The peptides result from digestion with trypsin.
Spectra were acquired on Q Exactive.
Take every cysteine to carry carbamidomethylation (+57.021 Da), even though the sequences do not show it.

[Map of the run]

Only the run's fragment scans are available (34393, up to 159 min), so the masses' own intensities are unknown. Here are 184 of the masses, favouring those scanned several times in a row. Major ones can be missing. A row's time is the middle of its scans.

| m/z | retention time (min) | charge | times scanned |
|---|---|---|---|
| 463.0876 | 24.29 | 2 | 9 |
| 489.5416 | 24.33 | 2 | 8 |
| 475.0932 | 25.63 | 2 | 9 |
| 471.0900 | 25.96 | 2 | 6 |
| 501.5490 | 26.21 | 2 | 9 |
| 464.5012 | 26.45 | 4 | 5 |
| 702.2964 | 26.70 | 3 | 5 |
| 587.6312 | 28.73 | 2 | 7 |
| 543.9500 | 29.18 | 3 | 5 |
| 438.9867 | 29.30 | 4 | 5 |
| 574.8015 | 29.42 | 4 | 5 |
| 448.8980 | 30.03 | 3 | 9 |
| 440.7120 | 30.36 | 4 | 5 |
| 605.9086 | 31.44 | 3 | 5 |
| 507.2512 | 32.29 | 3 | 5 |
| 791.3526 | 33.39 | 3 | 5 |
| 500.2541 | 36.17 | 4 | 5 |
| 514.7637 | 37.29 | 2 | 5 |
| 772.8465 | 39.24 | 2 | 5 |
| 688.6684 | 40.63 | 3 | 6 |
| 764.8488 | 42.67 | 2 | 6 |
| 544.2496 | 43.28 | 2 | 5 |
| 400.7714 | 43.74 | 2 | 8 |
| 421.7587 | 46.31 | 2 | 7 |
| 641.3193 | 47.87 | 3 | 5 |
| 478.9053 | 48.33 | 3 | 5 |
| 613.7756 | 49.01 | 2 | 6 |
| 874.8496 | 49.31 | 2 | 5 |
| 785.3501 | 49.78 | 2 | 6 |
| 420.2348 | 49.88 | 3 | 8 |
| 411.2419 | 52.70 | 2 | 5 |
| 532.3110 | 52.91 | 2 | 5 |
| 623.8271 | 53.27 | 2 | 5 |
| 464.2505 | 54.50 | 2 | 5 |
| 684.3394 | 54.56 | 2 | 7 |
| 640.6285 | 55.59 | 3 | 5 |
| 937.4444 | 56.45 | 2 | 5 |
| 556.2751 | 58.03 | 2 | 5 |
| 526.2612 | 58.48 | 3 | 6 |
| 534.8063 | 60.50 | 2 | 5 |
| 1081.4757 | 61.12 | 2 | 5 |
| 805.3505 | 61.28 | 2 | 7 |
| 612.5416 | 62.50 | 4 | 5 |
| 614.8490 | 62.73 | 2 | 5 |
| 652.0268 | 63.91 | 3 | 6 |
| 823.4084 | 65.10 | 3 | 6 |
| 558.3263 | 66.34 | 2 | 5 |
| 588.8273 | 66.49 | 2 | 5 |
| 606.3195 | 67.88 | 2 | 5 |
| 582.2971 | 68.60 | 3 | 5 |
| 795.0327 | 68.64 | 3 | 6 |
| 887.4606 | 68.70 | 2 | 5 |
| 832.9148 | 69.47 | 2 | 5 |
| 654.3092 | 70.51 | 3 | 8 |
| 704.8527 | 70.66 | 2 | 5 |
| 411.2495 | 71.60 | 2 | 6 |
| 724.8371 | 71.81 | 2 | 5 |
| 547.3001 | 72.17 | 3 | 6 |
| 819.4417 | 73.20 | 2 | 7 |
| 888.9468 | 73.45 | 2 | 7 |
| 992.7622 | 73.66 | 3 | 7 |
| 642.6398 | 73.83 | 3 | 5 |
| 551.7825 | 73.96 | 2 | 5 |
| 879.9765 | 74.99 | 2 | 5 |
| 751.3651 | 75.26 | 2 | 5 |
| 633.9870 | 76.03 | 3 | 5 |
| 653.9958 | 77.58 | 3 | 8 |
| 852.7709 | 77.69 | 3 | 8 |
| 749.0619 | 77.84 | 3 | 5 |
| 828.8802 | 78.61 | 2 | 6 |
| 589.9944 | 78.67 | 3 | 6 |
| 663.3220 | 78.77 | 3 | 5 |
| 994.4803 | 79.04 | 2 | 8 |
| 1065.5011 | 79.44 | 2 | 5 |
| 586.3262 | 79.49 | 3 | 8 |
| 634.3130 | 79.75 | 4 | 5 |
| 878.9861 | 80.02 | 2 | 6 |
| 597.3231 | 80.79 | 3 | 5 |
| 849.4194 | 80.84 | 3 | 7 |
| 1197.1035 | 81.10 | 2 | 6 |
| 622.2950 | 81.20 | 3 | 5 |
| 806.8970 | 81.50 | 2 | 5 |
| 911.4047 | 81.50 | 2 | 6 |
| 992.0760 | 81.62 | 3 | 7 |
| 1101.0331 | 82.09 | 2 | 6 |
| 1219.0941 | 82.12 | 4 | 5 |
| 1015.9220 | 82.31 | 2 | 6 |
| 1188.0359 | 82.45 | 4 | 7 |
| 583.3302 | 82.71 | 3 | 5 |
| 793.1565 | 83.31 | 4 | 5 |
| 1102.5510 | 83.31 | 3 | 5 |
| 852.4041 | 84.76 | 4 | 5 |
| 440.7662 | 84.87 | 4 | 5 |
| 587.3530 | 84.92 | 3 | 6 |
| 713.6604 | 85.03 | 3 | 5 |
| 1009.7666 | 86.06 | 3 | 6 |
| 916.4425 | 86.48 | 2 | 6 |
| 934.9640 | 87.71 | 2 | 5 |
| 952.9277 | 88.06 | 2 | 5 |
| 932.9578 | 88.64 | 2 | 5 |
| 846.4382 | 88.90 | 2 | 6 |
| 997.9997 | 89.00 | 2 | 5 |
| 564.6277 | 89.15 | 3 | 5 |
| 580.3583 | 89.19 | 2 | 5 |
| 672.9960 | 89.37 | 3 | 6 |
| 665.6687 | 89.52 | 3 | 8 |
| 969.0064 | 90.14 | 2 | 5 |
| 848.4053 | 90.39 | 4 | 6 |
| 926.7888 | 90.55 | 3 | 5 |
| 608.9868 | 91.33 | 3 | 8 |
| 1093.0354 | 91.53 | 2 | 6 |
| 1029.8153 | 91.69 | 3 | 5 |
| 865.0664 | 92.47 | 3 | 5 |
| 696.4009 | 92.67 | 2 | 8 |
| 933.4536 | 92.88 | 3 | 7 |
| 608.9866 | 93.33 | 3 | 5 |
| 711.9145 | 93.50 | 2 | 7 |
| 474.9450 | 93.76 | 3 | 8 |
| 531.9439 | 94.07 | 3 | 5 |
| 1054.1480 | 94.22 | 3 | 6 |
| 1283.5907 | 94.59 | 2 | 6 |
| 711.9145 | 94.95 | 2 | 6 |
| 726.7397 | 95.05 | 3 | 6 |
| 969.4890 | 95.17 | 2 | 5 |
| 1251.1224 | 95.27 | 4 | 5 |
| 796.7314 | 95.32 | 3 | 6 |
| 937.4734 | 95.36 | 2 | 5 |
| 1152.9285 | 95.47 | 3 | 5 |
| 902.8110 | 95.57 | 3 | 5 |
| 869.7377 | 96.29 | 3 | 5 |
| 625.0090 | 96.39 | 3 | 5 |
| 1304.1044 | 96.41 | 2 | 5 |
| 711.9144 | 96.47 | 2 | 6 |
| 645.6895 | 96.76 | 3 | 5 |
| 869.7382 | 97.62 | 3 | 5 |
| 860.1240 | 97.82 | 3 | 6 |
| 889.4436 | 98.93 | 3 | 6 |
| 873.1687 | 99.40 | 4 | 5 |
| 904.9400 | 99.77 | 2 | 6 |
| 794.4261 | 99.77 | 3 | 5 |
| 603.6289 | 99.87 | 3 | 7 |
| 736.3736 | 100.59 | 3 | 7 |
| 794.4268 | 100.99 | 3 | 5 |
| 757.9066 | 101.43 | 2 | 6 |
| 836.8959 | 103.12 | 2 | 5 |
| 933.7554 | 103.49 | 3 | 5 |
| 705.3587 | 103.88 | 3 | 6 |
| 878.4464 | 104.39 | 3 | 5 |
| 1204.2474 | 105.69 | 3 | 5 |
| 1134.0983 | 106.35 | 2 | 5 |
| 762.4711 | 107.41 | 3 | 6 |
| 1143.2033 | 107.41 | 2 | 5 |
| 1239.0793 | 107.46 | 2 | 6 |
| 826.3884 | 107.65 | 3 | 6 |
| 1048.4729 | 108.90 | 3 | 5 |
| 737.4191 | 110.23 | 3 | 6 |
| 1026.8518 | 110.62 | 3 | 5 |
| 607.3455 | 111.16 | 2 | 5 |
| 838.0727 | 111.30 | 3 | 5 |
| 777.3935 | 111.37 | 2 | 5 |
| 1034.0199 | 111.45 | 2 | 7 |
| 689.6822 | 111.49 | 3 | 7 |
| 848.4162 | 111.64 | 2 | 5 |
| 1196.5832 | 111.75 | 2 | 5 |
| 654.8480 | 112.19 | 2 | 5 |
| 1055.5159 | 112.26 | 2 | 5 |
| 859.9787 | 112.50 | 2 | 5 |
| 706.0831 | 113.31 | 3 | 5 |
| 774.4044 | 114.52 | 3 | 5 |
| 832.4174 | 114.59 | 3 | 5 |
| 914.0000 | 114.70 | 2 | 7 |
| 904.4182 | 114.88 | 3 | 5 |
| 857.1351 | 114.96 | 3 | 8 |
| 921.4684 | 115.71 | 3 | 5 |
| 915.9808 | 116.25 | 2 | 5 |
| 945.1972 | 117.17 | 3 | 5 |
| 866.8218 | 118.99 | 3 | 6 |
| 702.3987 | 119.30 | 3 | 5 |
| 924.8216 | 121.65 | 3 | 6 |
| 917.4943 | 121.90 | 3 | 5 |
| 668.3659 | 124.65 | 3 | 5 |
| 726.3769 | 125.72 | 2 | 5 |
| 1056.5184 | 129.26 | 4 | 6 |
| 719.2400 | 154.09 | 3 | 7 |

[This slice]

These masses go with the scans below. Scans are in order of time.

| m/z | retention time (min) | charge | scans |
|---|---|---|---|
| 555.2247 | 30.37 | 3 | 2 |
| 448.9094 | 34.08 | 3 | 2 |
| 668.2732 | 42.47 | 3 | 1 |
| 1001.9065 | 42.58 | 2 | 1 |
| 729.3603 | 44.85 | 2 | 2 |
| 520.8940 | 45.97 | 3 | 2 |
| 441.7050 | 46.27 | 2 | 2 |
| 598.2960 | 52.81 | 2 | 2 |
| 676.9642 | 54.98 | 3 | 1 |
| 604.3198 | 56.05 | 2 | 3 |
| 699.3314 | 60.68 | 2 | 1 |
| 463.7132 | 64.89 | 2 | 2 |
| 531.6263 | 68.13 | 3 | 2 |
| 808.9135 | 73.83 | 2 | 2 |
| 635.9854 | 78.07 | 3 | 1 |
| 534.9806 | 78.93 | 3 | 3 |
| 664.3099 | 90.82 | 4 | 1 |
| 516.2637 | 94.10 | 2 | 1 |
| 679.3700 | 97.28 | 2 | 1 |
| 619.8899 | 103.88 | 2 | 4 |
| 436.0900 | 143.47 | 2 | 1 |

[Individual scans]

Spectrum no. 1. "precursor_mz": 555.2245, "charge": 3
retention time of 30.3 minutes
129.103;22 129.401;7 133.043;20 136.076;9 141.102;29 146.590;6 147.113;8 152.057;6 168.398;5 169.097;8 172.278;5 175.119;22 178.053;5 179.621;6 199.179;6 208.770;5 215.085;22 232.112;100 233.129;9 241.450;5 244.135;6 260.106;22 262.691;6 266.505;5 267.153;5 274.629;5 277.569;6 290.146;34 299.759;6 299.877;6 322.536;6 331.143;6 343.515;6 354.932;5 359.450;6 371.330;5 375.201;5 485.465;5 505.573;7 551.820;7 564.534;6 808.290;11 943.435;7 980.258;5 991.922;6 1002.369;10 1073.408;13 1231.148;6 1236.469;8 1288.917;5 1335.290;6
Interpreted peaks:
ion	m/z
a1	133.043
immonium Y	136.076
AP-CO internal	141.102
AP internal	169.097
y1	175.119
a2	232.112
b2	260.106
y2	290.146
b3	331.143
y6	808.290
y8	1002.369
y9	1073.408
y10	1236.469
Proposed peptides:
1) CVAPYAGHNCEDDR [very strong, 99%]

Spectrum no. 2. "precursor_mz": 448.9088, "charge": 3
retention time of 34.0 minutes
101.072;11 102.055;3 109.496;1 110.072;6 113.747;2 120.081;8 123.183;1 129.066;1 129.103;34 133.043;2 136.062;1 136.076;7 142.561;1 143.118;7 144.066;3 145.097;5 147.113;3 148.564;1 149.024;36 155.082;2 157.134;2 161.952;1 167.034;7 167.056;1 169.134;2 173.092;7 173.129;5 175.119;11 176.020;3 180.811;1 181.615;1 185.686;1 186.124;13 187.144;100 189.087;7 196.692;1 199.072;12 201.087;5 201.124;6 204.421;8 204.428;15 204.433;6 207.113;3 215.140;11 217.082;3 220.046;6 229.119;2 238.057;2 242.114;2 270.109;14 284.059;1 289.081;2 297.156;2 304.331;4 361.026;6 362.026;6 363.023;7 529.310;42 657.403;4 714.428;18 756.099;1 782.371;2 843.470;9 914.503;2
Interpreted peaks:
ion	m/z
immonium E	102.055
y1	175.119
a2	187.144
b2	215.140
PGS internal	242.114
y5	529.310
y6	657.403
y7	714.428
y8	843.470
y9	914.503
Proposed peptides:
1) TLDTAEGKPGSLR [very strong, 99%]

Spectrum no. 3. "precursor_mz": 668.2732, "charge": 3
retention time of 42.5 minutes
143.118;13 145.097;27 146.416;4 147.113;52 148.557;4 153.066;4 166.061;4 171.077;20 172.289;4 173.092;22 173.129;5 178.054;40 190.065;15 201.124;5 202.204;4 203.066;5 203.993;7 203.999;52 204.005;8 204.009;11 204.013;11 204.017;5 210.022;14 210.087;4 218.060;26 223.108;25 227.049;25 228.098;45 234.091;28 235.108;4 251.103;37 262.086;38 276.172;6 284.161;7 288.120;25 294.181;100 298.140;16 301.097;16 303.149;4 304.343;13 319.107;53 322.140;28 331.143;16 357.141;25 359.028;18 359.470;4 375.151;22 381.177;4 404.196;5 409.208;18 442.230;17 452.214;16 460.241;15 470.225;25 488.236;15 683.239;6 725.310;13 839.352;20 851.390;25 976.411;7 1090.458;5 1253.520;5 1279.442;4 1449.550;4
Interpreted peaks:
ion	m/z
y1	147.113
a2	234.091
b2	262.086
y2-H2O	276.172
y2	294.181
b3-H2O	301.097
b3	319.107
GTY internal	322.140
CGL internal	331.143
y3	409.208
y6	725.310
y7	839.352
y8	976.411
y9	1090.458
y10	1253.520
Proposed peptides:
1) TCGLCGTYNHNSNDDFK [very strong, 99%]

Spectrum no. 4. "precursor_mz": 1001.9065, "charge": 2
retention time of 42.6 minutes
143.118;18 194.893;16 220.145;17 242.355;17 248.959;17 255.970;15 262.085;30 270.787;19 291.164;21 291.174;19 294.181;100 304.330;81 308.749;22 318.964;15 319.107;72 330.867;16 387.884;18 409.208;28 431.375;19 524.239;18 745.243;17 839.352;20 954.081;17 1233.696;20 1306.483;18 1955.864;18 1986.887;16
Same neutral mass as scan 3, at another charge and at about the same time. Recurring here: that scan's b2, b3, y2, y3 and y7.
Interpreted peaks:
ion	m/z
b2	262.085
y2	294.181
b3	319.107
y3	409.208
y4	524.239
y7	839.352
Proposed peptides:
1) TCGLCGTYNHNSNDDFK [strong, 90%]

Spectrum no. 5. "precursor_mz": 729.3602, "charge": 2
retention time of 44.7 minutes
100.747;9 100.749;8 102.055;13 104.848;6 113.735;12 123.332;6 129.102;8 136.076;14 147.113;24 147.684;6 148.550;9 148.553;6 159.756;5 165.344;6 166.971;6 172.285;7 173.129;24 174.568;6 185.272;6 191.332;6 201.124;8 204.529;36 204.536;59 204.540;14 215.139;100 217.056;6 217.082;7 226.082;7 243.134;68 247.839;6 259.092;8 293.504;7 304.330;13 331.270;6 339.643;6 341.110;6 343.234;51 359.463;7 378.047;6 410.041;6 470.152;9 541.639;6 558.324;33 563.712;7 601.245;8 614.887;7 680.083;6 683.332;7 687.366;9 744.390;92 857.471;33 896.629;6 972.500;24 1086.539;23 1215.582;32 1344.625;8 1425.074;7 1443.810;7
Interpreted peaks:
ion	m/z
immonium E	102.055
y1-H2O	129.102
y1	147.113
a2	215.139
b2	243.134
EE internal	259.092
y3	343.234
y5	558.324
b5	601.245
y6	687.366
y7	744.390
y8	857.471
y9	972.500
y10	1086.539
y11	1215.582
y12	1344.625
Proposed peptides:
1) IEENDLGETNPVK [very strong, 99%]

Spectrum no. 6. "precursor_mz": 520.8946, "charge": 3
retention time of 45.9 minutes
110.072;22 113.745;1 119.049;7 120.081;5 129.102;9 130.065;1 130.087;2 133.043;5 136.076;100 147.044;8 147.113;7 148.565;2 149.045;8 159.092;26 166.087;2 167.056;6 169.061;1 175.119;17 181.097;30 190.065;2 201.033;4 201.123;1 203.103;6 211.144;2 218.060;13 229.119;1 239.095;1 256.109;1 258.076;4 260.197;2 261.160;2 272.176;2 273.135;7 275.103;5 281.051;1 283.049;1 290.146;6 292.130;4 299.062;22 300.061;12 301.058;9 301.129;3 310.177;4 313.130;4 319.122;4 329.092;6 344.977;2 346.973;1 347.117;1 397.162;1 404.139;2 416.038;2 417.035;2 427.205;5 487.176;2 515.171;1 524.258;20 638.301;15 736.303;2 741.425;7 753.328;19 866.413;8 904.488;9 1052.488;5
Interpreted peaks:
ion	m/z
immonium H	110.072
immonium C(cam)	133.043
immonium Y	136.076
immonium W	159.092
y1	175.119
GC-CO internal	190.065
ID-CO internal	201.123
GC internal	218.060
ID internal	229.119
b2-NH3	275.103
y2	290.146
b2	292.130
CW-CO internal	319.122
CW internal	347.117
GCW internal	404.139
y3	427.205
y4	524.258
y5	638.301
y6-NH3	736.303
y6	753.328
y7	866.413
y8	1052.488
Proposed peptides:
1) YQGCWIDNPHN[Deamidated]R [very strong, 99%]

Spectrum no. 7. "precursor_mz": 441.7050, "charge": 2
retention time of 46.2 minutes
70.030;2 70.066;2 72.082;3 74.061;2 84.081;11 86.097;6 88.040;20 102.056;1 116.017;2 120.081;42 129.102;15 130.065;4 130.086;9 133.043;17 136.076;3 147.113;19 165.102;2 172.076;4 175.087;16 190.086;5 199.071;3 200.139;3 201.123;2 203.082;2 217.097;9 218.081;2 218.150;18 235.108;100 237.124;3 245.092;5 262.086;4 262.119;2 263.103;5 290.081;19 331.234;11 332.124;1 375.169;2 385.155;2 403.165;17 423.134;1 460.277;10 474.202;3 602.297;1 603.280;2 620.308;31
Interpreted peaks:
ion	m/z
immonium K-NH3	84.081
immonium L/I	86.097
a1	88.040
immonium E	102.056
immonium F	120.081
y1-H2O	129.102
y1-NH3	130.086
immonium C(cam)	133.043
y1	147.113
y2-H2O	200.139
y2-NH3	201.123
y2	218.150
a2	235.108
b2-H2O	245.092
CE-CO internal	262.086
b2	263.103
CE internal	290.081
y3	331.234
CEL-H2O internal	385.155
CEL internal	403.165
b3	423.134
y4	460.277
CELA internal	474.202
y5-H2O	602.297
y5-NH3	603.280
y5	620.308
Proposed peptides:
1) DFCELAK [very strong, 99%]

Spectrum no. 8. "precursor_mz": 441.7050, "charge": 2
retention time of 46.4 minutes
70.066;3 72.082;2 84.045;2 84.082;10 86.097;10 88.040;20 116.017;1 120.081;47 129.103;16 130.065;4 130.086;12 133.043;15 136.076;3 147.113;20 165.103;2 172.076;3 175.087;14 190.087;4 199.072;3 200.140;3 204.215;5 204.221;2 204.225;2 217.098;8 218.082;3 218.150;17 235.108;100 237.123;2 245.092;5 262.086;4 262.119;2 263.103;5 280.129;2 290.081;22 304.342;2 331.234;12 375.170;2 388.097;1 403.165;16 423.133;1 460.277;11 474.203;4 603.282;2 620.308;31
The same precursor as scan 7 and at about the same time. Shared peaks include that scan's b2, b3, y1, y2, y3, y4 and y5.
Interpreted peaks:
ion	m/z
immonium E-H2O	84.045
immonium K-NH3	84.082
immonium L/I	86.097
a1	88.040
immonium F	120.081
y1-H2O	129.103
y1-NH3	130.086
immonium C(cam)	133.043
y1	147.113
y2-H2O	200.140
y2	218.150
a2	235.108
b2-H2O	245.092
CE-CO internal	262.086
b2	263.103
CE internal	290.081
y3	331.234
CEL internal	403.165
b3	423.133
y4	460.277
CELA internal	474.203
y5-NH3	603.282
y5	620.308
Proposed peptides:
1) DFCELAK [very strong, 99%]

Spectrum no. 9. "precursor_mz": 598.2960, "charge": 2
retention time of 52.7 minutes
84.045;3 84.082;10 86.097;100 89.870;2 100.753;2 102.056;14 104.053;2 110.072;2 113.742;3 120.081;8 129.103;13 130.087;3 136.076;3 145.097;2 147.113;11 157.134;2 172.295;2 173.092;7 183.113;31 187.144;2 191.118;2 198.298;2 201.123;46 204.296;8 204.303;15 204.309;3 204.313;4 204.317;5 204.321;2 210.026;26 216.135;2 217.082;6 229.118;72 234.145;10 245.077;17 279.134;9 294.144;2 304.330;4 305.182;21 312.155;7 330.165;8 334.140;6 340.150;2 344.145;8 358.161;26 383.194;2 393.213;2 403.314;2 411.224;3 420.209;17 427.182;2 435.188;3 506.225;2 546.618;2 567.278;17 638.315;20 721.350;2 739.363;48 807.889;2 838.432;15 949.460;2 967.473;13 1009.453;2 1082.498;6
Interpreted peaks:
ion	m/z
immonium E-H2O	84.045
immonium K-NH3	84.082
immonium L/I	86.097
immonium E	102.056
immonium F	120.081
y1-H2O	129.103
y1-NH3	130.087
TA-CO internal	145.097
y1	147.113
TA internal	173.092
a2	201.123
y2-H2O	216.135
DE-CO internal	217.082
b2	229.118
y2	234.145
DE internal	245.077
y3	305.182
a3	330.165
AFD internal	334.140
b3-H2O	340.150
DEV internal	344.145
b3	358.161
y4	420.209
TAFD internal	435.188
y5	567.278
y6	638.315
y7-H2O	721.350
y7	739.363
y8	838.432
y9-H2O	949.460
y9	967.473
y10	1082.498
Proposed peptides:
1) LDEVTAFDASK [very strong, 99%]

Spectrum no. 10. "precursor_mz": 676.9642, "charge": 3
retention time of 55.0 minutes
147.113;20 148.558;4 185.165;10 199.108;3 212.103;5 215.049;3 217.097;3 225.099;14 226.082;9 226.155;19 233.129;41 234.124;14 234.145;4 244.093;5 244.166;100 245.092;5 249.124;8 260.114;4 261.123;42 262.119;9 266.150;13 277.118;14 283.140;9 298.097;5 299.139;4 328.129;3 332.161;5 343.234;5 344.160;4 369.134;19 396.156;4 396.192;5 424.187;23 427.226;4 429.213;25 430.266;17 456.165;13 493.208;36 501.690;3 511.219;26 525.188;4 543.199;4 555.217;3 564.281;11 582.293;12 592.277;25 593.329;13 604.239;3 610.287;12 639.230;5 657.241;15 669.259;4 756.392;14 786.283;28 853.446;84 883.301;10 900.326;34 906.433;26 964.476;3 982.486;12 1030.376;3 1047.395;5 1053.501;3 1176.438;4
Interpreted peaks:
ion	m/z
y1	147.113
HS internal	225.099
NE-H2O internal	226.082
y2-H2O	226.155
PY-CO internal	233.129
NF-CO internal	234.124
NE internal	244.093
y2	244.166
FE-CO internal	249.124
PY internal	261.123
NF internal	262.119
FE internal	277.118
CH internal	298.097
y3	343.234
b3	369.134
PYY internal	424.187
y7++	427.226
y4	430.266
b4	456.165
PYYS internal	511.219
b5-H2O	525.188
b5	543.199
y5	593.329
PYYSV internal	610.287
b6-H2O	639.230
b6	657.241
y6	756.392
b7	786.283
y7	853.446
b8-NH3	883.301
b8	900.326
y8-H2O	964.476
y8	982.486
b9-NH3	1030.376
b9	1047.395
b10	1176.438
Proposed peptides:
1) ACHSSNENFEPYYSVPK [very strong, 99%]

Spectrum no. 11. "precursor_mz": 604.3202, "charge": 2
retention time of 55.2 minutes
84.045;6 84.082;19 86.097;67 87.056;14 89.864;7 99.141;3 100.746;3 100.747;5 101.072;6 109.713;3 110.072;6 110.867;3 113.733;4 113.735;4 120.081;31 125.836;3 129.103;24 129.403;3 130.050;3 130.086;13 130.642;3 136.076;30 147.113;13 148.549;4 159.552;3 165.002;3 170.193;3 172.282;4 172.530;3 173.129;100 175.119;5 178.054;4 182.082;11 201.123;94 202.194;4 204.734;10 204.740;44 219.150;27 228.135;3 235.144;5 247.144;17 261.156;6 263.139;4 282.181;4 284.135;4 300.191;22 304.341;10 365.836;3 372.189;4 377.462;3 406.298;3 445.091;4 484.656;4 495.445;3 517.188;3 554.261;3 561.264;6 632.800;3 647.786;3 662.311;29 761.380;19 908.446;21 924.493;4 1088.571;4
Interpreted peaks:
ion	m/z
immonium E-H2O	84.045
immonium K-NH3	84.082
immonium L/I	86.097
immonium N	87.056
immonium F	120.081
y1-H2O	129.103
y1-NH3	130.086
y1	147.113
a2	173.129
b2	201.123
VF-CO internal	219.150
VF internal	247.144
y2	261.156
b3-H2O	282.181
b3	300.191
y3-H2O	372.189
y5	561.264
y6	662.311
y7	761.380
y8	908.446
Proposed peptides:
1) SLVFVTGNENK [very strong, 99%]

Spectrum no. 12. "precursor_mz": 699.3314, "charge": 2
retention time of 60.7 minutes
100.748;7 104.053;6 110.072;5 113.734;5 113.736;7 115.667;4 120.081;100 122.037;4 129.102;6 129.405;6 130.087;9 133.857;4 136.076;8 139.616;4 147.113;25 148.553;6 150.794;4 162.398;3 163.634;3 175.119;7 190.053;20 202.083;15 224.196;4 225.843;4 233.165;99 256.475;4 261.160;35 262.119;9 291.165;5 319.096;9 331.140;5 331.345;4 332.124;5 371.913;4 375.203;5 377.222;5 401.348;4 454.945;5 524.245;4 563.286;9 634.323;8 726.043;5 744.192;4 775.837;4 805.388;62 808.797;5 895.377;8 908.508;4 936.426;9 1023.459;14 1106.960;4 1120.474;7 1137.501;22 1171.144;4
Interpreted peaks:
ion	m/z
immonium M	104.053
immonium F	120.081
y1-H2O	129.102
y1-NH3	130.087
y1	147.113
NS internal	202.083
a2	233.165
b2	261.160
FN internal	262.119
b3	375.203
y3	377.222
y5	563.286
y6	634.323
y8	805.388
y9	936.426
y10	1023.459
y11-NH3	1120.474
y11	1137.501
Proposed peptides:
1) LFNSMGNAGEMVK [very strong, 99%]

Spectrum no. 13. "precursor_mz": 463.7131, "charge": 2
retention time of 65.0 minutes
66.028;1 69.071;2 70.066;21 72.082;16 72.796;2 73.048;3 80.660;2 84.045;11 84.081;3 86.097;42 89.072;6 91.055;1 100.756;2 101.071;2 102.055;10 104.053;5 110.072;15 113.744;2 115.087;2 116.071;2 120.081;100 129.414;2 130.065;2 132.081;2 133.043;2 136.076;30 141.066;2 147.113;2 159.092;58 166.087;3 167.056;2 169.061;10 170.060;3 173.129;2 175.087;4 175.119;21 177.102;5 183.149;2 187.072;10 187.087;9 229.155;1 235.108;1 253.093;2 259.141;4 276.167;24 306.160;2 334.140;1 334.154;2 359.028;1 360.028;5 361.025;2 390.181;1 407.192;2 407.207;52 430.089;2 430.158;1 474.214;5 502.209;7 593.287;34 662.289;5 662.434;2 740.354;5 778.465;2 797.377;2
Interpreted peaks:
ion	m/z
immonium E-H2O	84.045
a1	102.055
immonium M	104.053
immonium F	120.081
immonium W	159.092
b2-H2O	169.061
y1	175.119
b2	187.072
y2-NH3	259.141
y2	276.167
FW-CO internal	306.160
b3	334.140
FW internal	334.154
y3-NH3	390.181
y3	407.207
b4-H2O	502.209
y4	593.287
y5	740.354
y6	797.377
Proposed peptides:
1) EGFWMTR [very strong, 99%]

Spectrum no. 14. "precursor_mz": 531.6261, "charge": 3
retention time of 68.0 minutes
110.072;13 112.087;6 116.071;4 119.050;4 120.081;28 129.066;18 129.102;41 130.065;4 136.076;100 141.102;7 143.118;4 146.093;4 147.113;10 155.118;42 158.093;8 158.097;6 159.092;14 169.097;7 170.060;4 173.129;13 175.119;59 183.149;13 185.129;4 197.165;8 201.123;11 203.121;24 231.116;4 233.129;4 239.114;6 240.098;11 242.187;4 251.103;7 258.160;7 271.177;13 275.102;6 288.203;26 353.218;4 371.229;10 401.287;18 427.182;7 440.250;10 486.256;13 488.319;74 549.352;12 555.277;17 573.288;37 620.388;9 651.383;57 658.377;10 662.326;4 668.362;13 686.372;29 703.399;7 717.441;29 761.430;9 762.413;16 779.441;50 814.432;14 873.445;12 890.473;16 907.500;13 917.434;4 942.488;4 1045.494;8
Interpreted peaks:
ion	m/z
immonium R-NH3	112.087
immonium Y	136.076
y1-NH3	158.093
SI-CO internal	173.129
y1	175.119
SI internal	201.123
b2	242.187
YS internal	251.103
y2-NH3	271.177
y2	288.203
b3-H2O	353.218
b3	371.229
y3	401.287
b4	486.256
y4	488.319
b5-H2O	555.277
b5	573.288
y5	651.383
a6	658.377
b6-H2O	668.362
b6	686.372
y6-H2O	761.430
y6-NH3	762.413
y6	779.441
b7	814.432
y7-NH3	890.473
y7	907.500
b8	942.488
Proposed peptides:
1) KLEDSIQQYSLLR [very strong, 99%]

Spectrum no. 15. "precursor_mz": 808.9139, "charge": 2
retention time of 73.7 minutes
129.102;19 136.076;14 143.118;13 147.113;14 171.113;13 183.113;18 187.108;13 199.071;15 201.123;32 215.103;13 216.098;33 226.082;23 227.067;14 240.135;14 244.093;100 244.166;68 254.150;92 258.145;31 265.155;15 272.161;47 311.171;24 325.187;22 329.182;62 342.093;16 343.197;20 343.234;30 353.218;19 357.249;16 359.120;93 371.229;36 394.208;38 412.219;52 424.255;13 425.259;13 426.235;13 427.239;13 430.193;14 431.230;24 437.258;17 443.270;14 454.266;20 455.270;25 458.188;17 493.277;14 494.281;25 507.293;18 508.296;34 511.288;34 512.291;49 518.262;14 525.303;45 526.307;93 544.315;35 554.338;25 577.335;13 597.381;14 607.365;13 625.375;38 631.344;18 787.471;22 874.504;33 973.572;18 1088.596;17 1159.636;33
Interpreted peaks:
ion	m/z
y1-H2O	129.102
immonium Y	136.076
y1	147.113
a2	216.098
b2-H2O	226.082
b2-NH3	227.067
b2	244.093
y2	244.166
b3-NH3	342.093
y3	357.249
b3	359.120
a4	430.193
PIGY internal	431.230
b4	458.188
PIGYI internal	544.315
y5	577.335
y7	787.471
y8	874.504
y9	973.572
y10	1088.596
y11	1159.636
Proposed peptides:
1) NEDVADVSPIGYIPK [very strong, 99%]

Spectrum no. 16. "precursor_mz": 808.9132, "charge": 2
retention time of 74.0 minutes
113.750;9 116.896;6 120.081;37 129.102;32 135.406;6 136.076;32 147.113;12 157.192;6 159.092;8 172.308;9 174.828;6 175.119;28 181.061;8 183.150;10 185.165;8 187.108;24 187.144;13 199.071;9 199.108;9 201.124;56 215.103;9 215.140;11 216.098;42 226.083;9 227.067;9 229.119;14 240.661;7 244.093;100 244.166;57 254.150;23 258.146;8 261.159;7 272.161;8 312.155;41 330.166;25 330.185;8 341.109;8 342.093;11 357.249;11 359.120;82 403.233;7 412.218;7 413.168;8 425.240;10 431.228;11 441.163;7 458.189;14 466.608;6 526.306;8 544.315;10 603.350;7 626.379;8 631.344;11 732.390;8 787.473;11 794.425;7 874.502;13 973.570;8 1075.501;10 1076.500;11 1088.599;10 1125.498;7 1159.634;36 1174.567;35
Same precursor as scan 15 and at about the same time. Shared peaks include scan 15's y1, y2, y3, y7, y8, y9, y10 and y11.
Interpreted peaks:
ion	m/z
y1-H2O	129.102
immonium Y	136.076
y1	147.113
VS internal	187.108
DV internal	215.103
a2	216.098
b2-H2O	226.083
b2-NH3	227.067
b2	244.093
y2	244.166
b3-H2O	341.109
b3-NH3	342.093
y3	357.249
b3	359.120
PIGY internal	431.228
b4-NH3	441.163
b4	458.189
PIGYI internal	544.315
y7	787.473
y8	874.502
y9	973.570
y10	1088.599
y11	1159.634
Proposed peptides:
1) NEDVADVSPIGYIPK [very strong, 99%]

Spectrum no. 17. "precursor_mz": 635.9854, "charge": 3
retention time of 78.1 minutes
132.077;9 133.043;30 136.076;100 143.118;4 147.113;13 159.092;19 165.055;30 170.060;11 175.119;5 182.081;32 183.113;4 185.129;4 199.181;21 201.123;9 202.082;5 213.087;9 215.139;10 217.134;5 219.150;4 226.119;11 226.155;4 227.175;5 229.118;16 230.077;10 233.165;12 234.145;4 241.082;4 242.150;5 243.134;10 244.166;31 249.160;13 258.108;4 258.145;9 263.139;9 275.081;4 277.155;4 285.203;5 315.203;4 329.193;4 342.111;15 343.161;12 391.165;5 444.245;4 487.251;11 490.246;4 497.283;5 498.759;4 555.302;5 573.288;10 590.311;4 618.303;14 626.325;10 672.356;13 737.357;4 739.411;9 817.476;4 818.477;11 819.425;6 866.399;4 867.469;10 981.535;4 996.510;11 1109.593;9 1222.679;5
Interpreted peaks:
ion	m/z
immonium C(cam)	133.043
immonium Y	136.076
y1	182.081
b2	285.203
y2	342.111
LDN internal	343.161
b8-NH3++	490.246
b4	497.283
b8++	498.759
b9++	555.302
b5	626.325
b6	739.411
b7	867.469
b8	996.510
b9	1109.593
b10	1222.679
Proposed peptides:
1) RKPDEIQELILDNCY [very strong, 99%]

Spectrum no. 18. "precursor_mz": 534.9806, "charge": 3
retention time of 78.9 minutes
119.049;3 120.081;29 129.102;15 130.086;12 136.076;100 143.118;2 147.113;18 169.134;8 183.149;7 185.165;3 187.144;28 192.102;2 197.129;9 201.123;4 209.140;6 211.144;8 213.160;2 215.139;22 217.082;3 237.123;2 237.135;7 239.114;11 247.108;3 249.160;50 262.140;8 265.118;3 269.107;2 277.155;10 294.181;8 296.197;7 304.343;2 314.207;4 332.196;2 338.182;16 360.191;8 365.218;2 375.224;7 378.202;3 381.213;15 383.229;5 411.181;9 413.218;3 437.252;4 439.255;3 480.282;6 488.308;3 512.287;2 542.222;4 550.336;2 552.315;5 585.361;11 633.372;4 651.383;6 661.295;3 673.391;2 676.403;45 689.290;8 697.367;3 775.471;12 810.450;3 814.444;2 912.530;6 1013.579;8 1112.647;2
Interpreted peaks:
ion	m/z
immonium F	120.081
y1-H2O	129.102
y1-NH3	130.086
immonium Y	136.076
y1	147.113
VP-CO internal	169.134
LV-CO internal	185.165
TL-CO internal	187.144
VP internal	197.129
VT internal	201.123
HV-CO internal	209.140
LV internal	213.160
TL internal	215.139
YT-CO internal	237.123
HV internal	237.135
TH internal	239.114
YT-H2O internal	247.108
a2	249.160
YT internal	265.118
b2	277.155
y2	294.181
VPV internal	296.197
TLV internal	314.207
VTH internal	338.182
b3-H2O	360.191
b3	378.202
y3	381.213
PVVS internal	383.229
VTHV internal	437.252
y4	480.282
b6-H2O	673.391
y6	676.403
y7	775.471
b7-H2O	810.450
y8	912.530
y9	1013.579
y10	1112.647
Proposed peptides:
1) LYTLVTHVPVVSFK [very strong, 99%]
Probably mixed in: CLHMFLTDPIIDK/3 at m/z 534.94, with y2 262.140, y3 375.224, b3 411.181, y4 488.308, b4 542.222, y5 585.361, b5 689.290

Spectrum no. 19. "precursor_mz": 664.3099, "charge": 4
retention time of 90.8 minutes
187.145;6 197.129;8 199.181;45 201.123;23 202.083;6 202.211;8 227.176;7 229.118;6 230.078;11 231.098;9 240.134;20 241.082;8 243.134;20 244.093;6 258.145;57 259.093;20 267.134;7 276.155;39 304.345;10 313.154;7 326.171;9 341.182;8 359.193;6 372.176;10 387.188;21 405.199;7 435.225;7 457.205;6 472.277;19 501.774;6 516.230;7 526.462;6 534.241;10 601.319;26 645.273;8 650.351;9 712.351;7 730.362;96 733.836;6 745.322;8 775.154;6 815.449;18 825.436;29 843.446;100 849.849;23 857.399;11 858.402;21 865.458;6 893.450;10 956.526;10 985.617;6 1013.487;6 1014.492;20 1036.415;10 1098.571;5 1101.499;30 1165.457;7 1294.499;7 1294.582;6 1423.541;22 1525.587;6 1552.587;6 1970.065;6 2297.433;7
Interpreted peaks:
ion	m/z
LL-CO internal	199.181
ND-CO internal	202.083
LL internal	227.176
ND internal	230.078
TE internal	231.098
EE-H2O internal	241.082
EL internal	243.134
DQ internal	244.093
y2-H2O	258.145
EE internal	259.093
y2	276.155
b3-H2O	341.182
b3	359.193
ELE internal	372.176
y3-H2O	387.188
y3	405.199
b4	472.277
y4-H2O	516.230
y4	534.241
b5	601.319
y5-H2O	645.273
b6-H2O	712.351
b6	730.362
a7	815.449
b7-H2O	825.436
b7	843.446
y13++	849.849
b8	956.526
Proposed peptides:
1) KTELEELLNDQMERFDEEEEK [strong, 90%]

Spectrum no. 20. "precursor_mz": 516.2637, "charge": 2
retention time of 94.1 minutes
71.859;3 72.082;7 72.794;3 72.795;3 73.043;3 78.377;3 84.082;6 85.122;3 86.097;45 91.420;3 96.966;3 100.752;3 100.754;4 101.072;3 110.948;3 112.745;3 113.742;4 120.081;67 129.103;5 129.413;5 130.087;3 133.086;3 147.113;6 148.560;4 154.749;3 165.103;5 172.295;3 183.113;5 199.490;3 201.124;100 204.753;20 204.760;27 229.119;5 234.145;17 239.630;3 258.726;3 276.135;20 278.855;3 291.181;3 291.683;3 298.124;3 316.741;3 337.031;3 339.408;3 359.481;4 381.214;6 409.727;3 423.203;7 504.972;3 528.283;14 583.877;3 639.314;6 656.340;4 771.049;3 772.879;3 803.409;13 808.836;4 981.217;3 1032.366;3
Interpreted peaks:
ion	m/z
immonium K-NH3	84.082
immonium L/I	86.097
immonium Q	101.072
immonium F	120.081
y1-H2O	129.103
y1-NH3	130.087
y1	147.113
a2	201.124
b2	229.119
y2	234.145
FQ internal	276.135
y3	381.214
FQF internal	423.203
y4	528.283
y5-NH3	639.314
y5	656.340
y6	803.409
Proposed peptides:
1) DLFQFFSK [very strong, 99%]

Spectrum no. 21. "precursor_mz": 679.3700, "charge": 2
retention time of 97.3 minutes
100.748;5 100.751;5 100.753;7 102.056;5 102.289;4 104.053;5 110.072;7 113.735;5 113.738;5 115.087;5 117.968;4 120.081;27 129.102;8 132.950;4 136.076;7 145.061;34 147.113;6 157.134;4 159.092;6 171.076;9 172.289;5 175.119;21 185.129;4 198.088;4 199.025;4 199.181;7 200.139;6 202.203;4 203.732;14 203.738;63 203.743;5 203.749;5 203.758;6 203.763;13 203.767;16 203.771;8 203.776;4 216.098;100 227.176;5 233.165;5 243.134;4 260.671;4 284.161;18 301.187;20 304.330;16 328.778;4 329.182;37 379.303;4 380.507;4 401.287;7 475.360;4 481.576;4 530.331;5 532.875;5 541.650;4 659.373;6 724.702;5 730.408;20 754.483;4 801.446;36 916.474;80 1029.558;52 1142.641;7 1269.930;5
Interpreted peaks:
ion	m/z
immonium E	102.056
b2	145.061
AL-CO internal	157.134
y1	175.119
AL internal	185.129
b3-H2O	198.088
LL-CO internal	199.181
b3	216.098
LL internal	227.176
EL internal	243.134
a4	301.187
b4	329.182
y3	401.287
y4	530.331
y5	659.373
y6	730.408
y7	801.446
y8	916.474
y9	1029.558
y10	1142.641
Proposed peptides:
1) SGALLDAAEELLR [very strong, 99%]

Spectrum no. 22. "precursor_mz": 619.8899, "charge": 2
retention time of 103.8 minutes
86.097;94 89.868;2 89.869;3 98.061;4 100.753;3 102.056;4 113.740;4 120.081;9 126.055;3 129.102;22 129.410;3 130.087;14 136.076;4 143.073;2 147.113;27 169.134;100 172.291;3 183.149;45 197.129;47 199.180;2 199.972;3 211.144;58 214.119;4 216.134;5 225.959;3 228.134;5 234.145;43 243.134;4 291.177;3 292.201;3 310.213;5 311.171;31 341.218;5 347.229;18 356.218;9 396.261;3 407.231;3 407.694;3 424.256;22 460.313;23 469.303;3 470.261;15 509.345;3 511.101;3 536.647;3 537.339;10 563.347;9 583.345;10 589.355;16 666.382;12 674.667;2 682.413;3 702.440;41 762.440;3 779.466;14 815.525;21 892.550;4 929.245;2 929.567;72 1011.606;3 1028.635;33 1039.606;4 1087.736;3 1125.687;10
Interpreted peaks:
ion	m/z
immonium L/I	86.097
immonium E	102.056
y1-H2O	129.102
y1-NH3	130.087
y1	147.113
PV-CO internal	169.134
a2	183.149
PV internal	197.129
b2	211.144
VN internal	214.119
y2-H2O	216.134
NL internal	228.134
y2	234.145
LE internal	243.134
b3-H2O	292.201
b3	310.213
PVN internal	311.171
NLL internal	341.218
y3	347.229
LLE internal	356.218
a4	396.261
b4-NH3	407.231
b4	424.256
y4	460.313
LLEL internal	469.303
NLLE internal	470.261
a5	509.345
b5	537.339
y10++	563.347
y5	589.355
PVNLLE internal	666.382
y6	702.440
b7-NH3	762.440
b7	779.466
y7	815.525
b8	892.550
y8	929.567
y9-NH3	1011.606
y9	1028.635
y10	1125.687
Proposed peptides:
1) LPVNLLELLSK [very strong, 99%]

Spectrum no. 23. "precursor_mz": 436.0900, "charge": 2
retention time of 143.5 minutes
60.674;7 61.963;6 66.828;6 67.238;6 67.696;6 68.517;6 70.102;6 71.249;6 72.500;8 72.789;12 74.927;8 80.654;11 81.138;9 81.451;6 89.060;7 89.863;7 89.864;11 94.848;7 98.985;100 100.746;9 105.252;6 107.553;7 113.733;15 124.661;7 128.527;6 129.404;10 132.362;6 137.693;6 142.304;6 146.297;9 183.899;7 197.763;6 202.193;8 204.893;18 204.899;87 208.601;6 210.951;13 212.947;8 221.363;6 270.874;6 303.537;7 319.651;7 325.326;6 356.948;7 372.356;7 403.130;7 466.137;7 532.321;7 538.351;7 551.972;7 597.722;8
Interpreted peaks: no assignments
Proposed peptides: no reliable match

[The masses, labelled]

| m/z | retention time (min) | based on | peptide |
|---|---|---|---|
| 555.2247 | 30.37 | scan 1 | CVAPYAGHNCEDDR |
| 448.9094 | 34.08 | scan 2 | TLDTAEGKPGSLR |
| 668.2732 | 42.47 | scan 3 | TCGLCGTYNHNSNDDFK |
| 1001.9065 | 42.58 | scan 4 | TCGLCGTYNHNSNDDFK |
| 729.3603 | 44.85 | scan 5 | IEENDLGETNPVK |
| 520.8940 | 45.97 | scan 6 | YQGCWIDNPHN[Deamidated]R |
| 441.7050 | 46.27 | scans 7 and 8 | DFCELAK |
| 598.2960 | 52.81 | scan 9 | LDEVTAFDASK |
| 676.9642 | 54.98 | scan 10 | ACHSSNENFEPYYSVPK |
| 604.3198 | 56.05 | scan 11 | SLVFVTGNENK |
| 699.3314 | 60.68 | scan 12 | LFNSMGNAGEMVK |
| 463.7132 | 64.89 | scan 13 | EGFWMTR |
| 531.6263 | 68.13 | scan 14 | KLEDSIQQYSLLR |
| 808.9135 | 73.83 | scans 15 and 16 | NEDVADVSPIGYIPK |
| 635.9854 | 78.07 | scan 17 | RKPDEIQELILDNCY |
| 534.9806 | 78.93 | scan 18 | LYTLVTHVPVVSFK |
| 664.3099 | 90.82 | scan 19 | KTELEELLNDQMERFDEEEEK |
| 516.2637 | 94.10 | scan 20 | DLFQFFSK |
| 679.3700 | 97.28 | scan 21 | SGALLDAAEELLR |
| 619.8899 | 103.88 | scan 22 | LPVNLLELLSK |
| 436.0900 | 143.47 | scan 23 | unlabelled |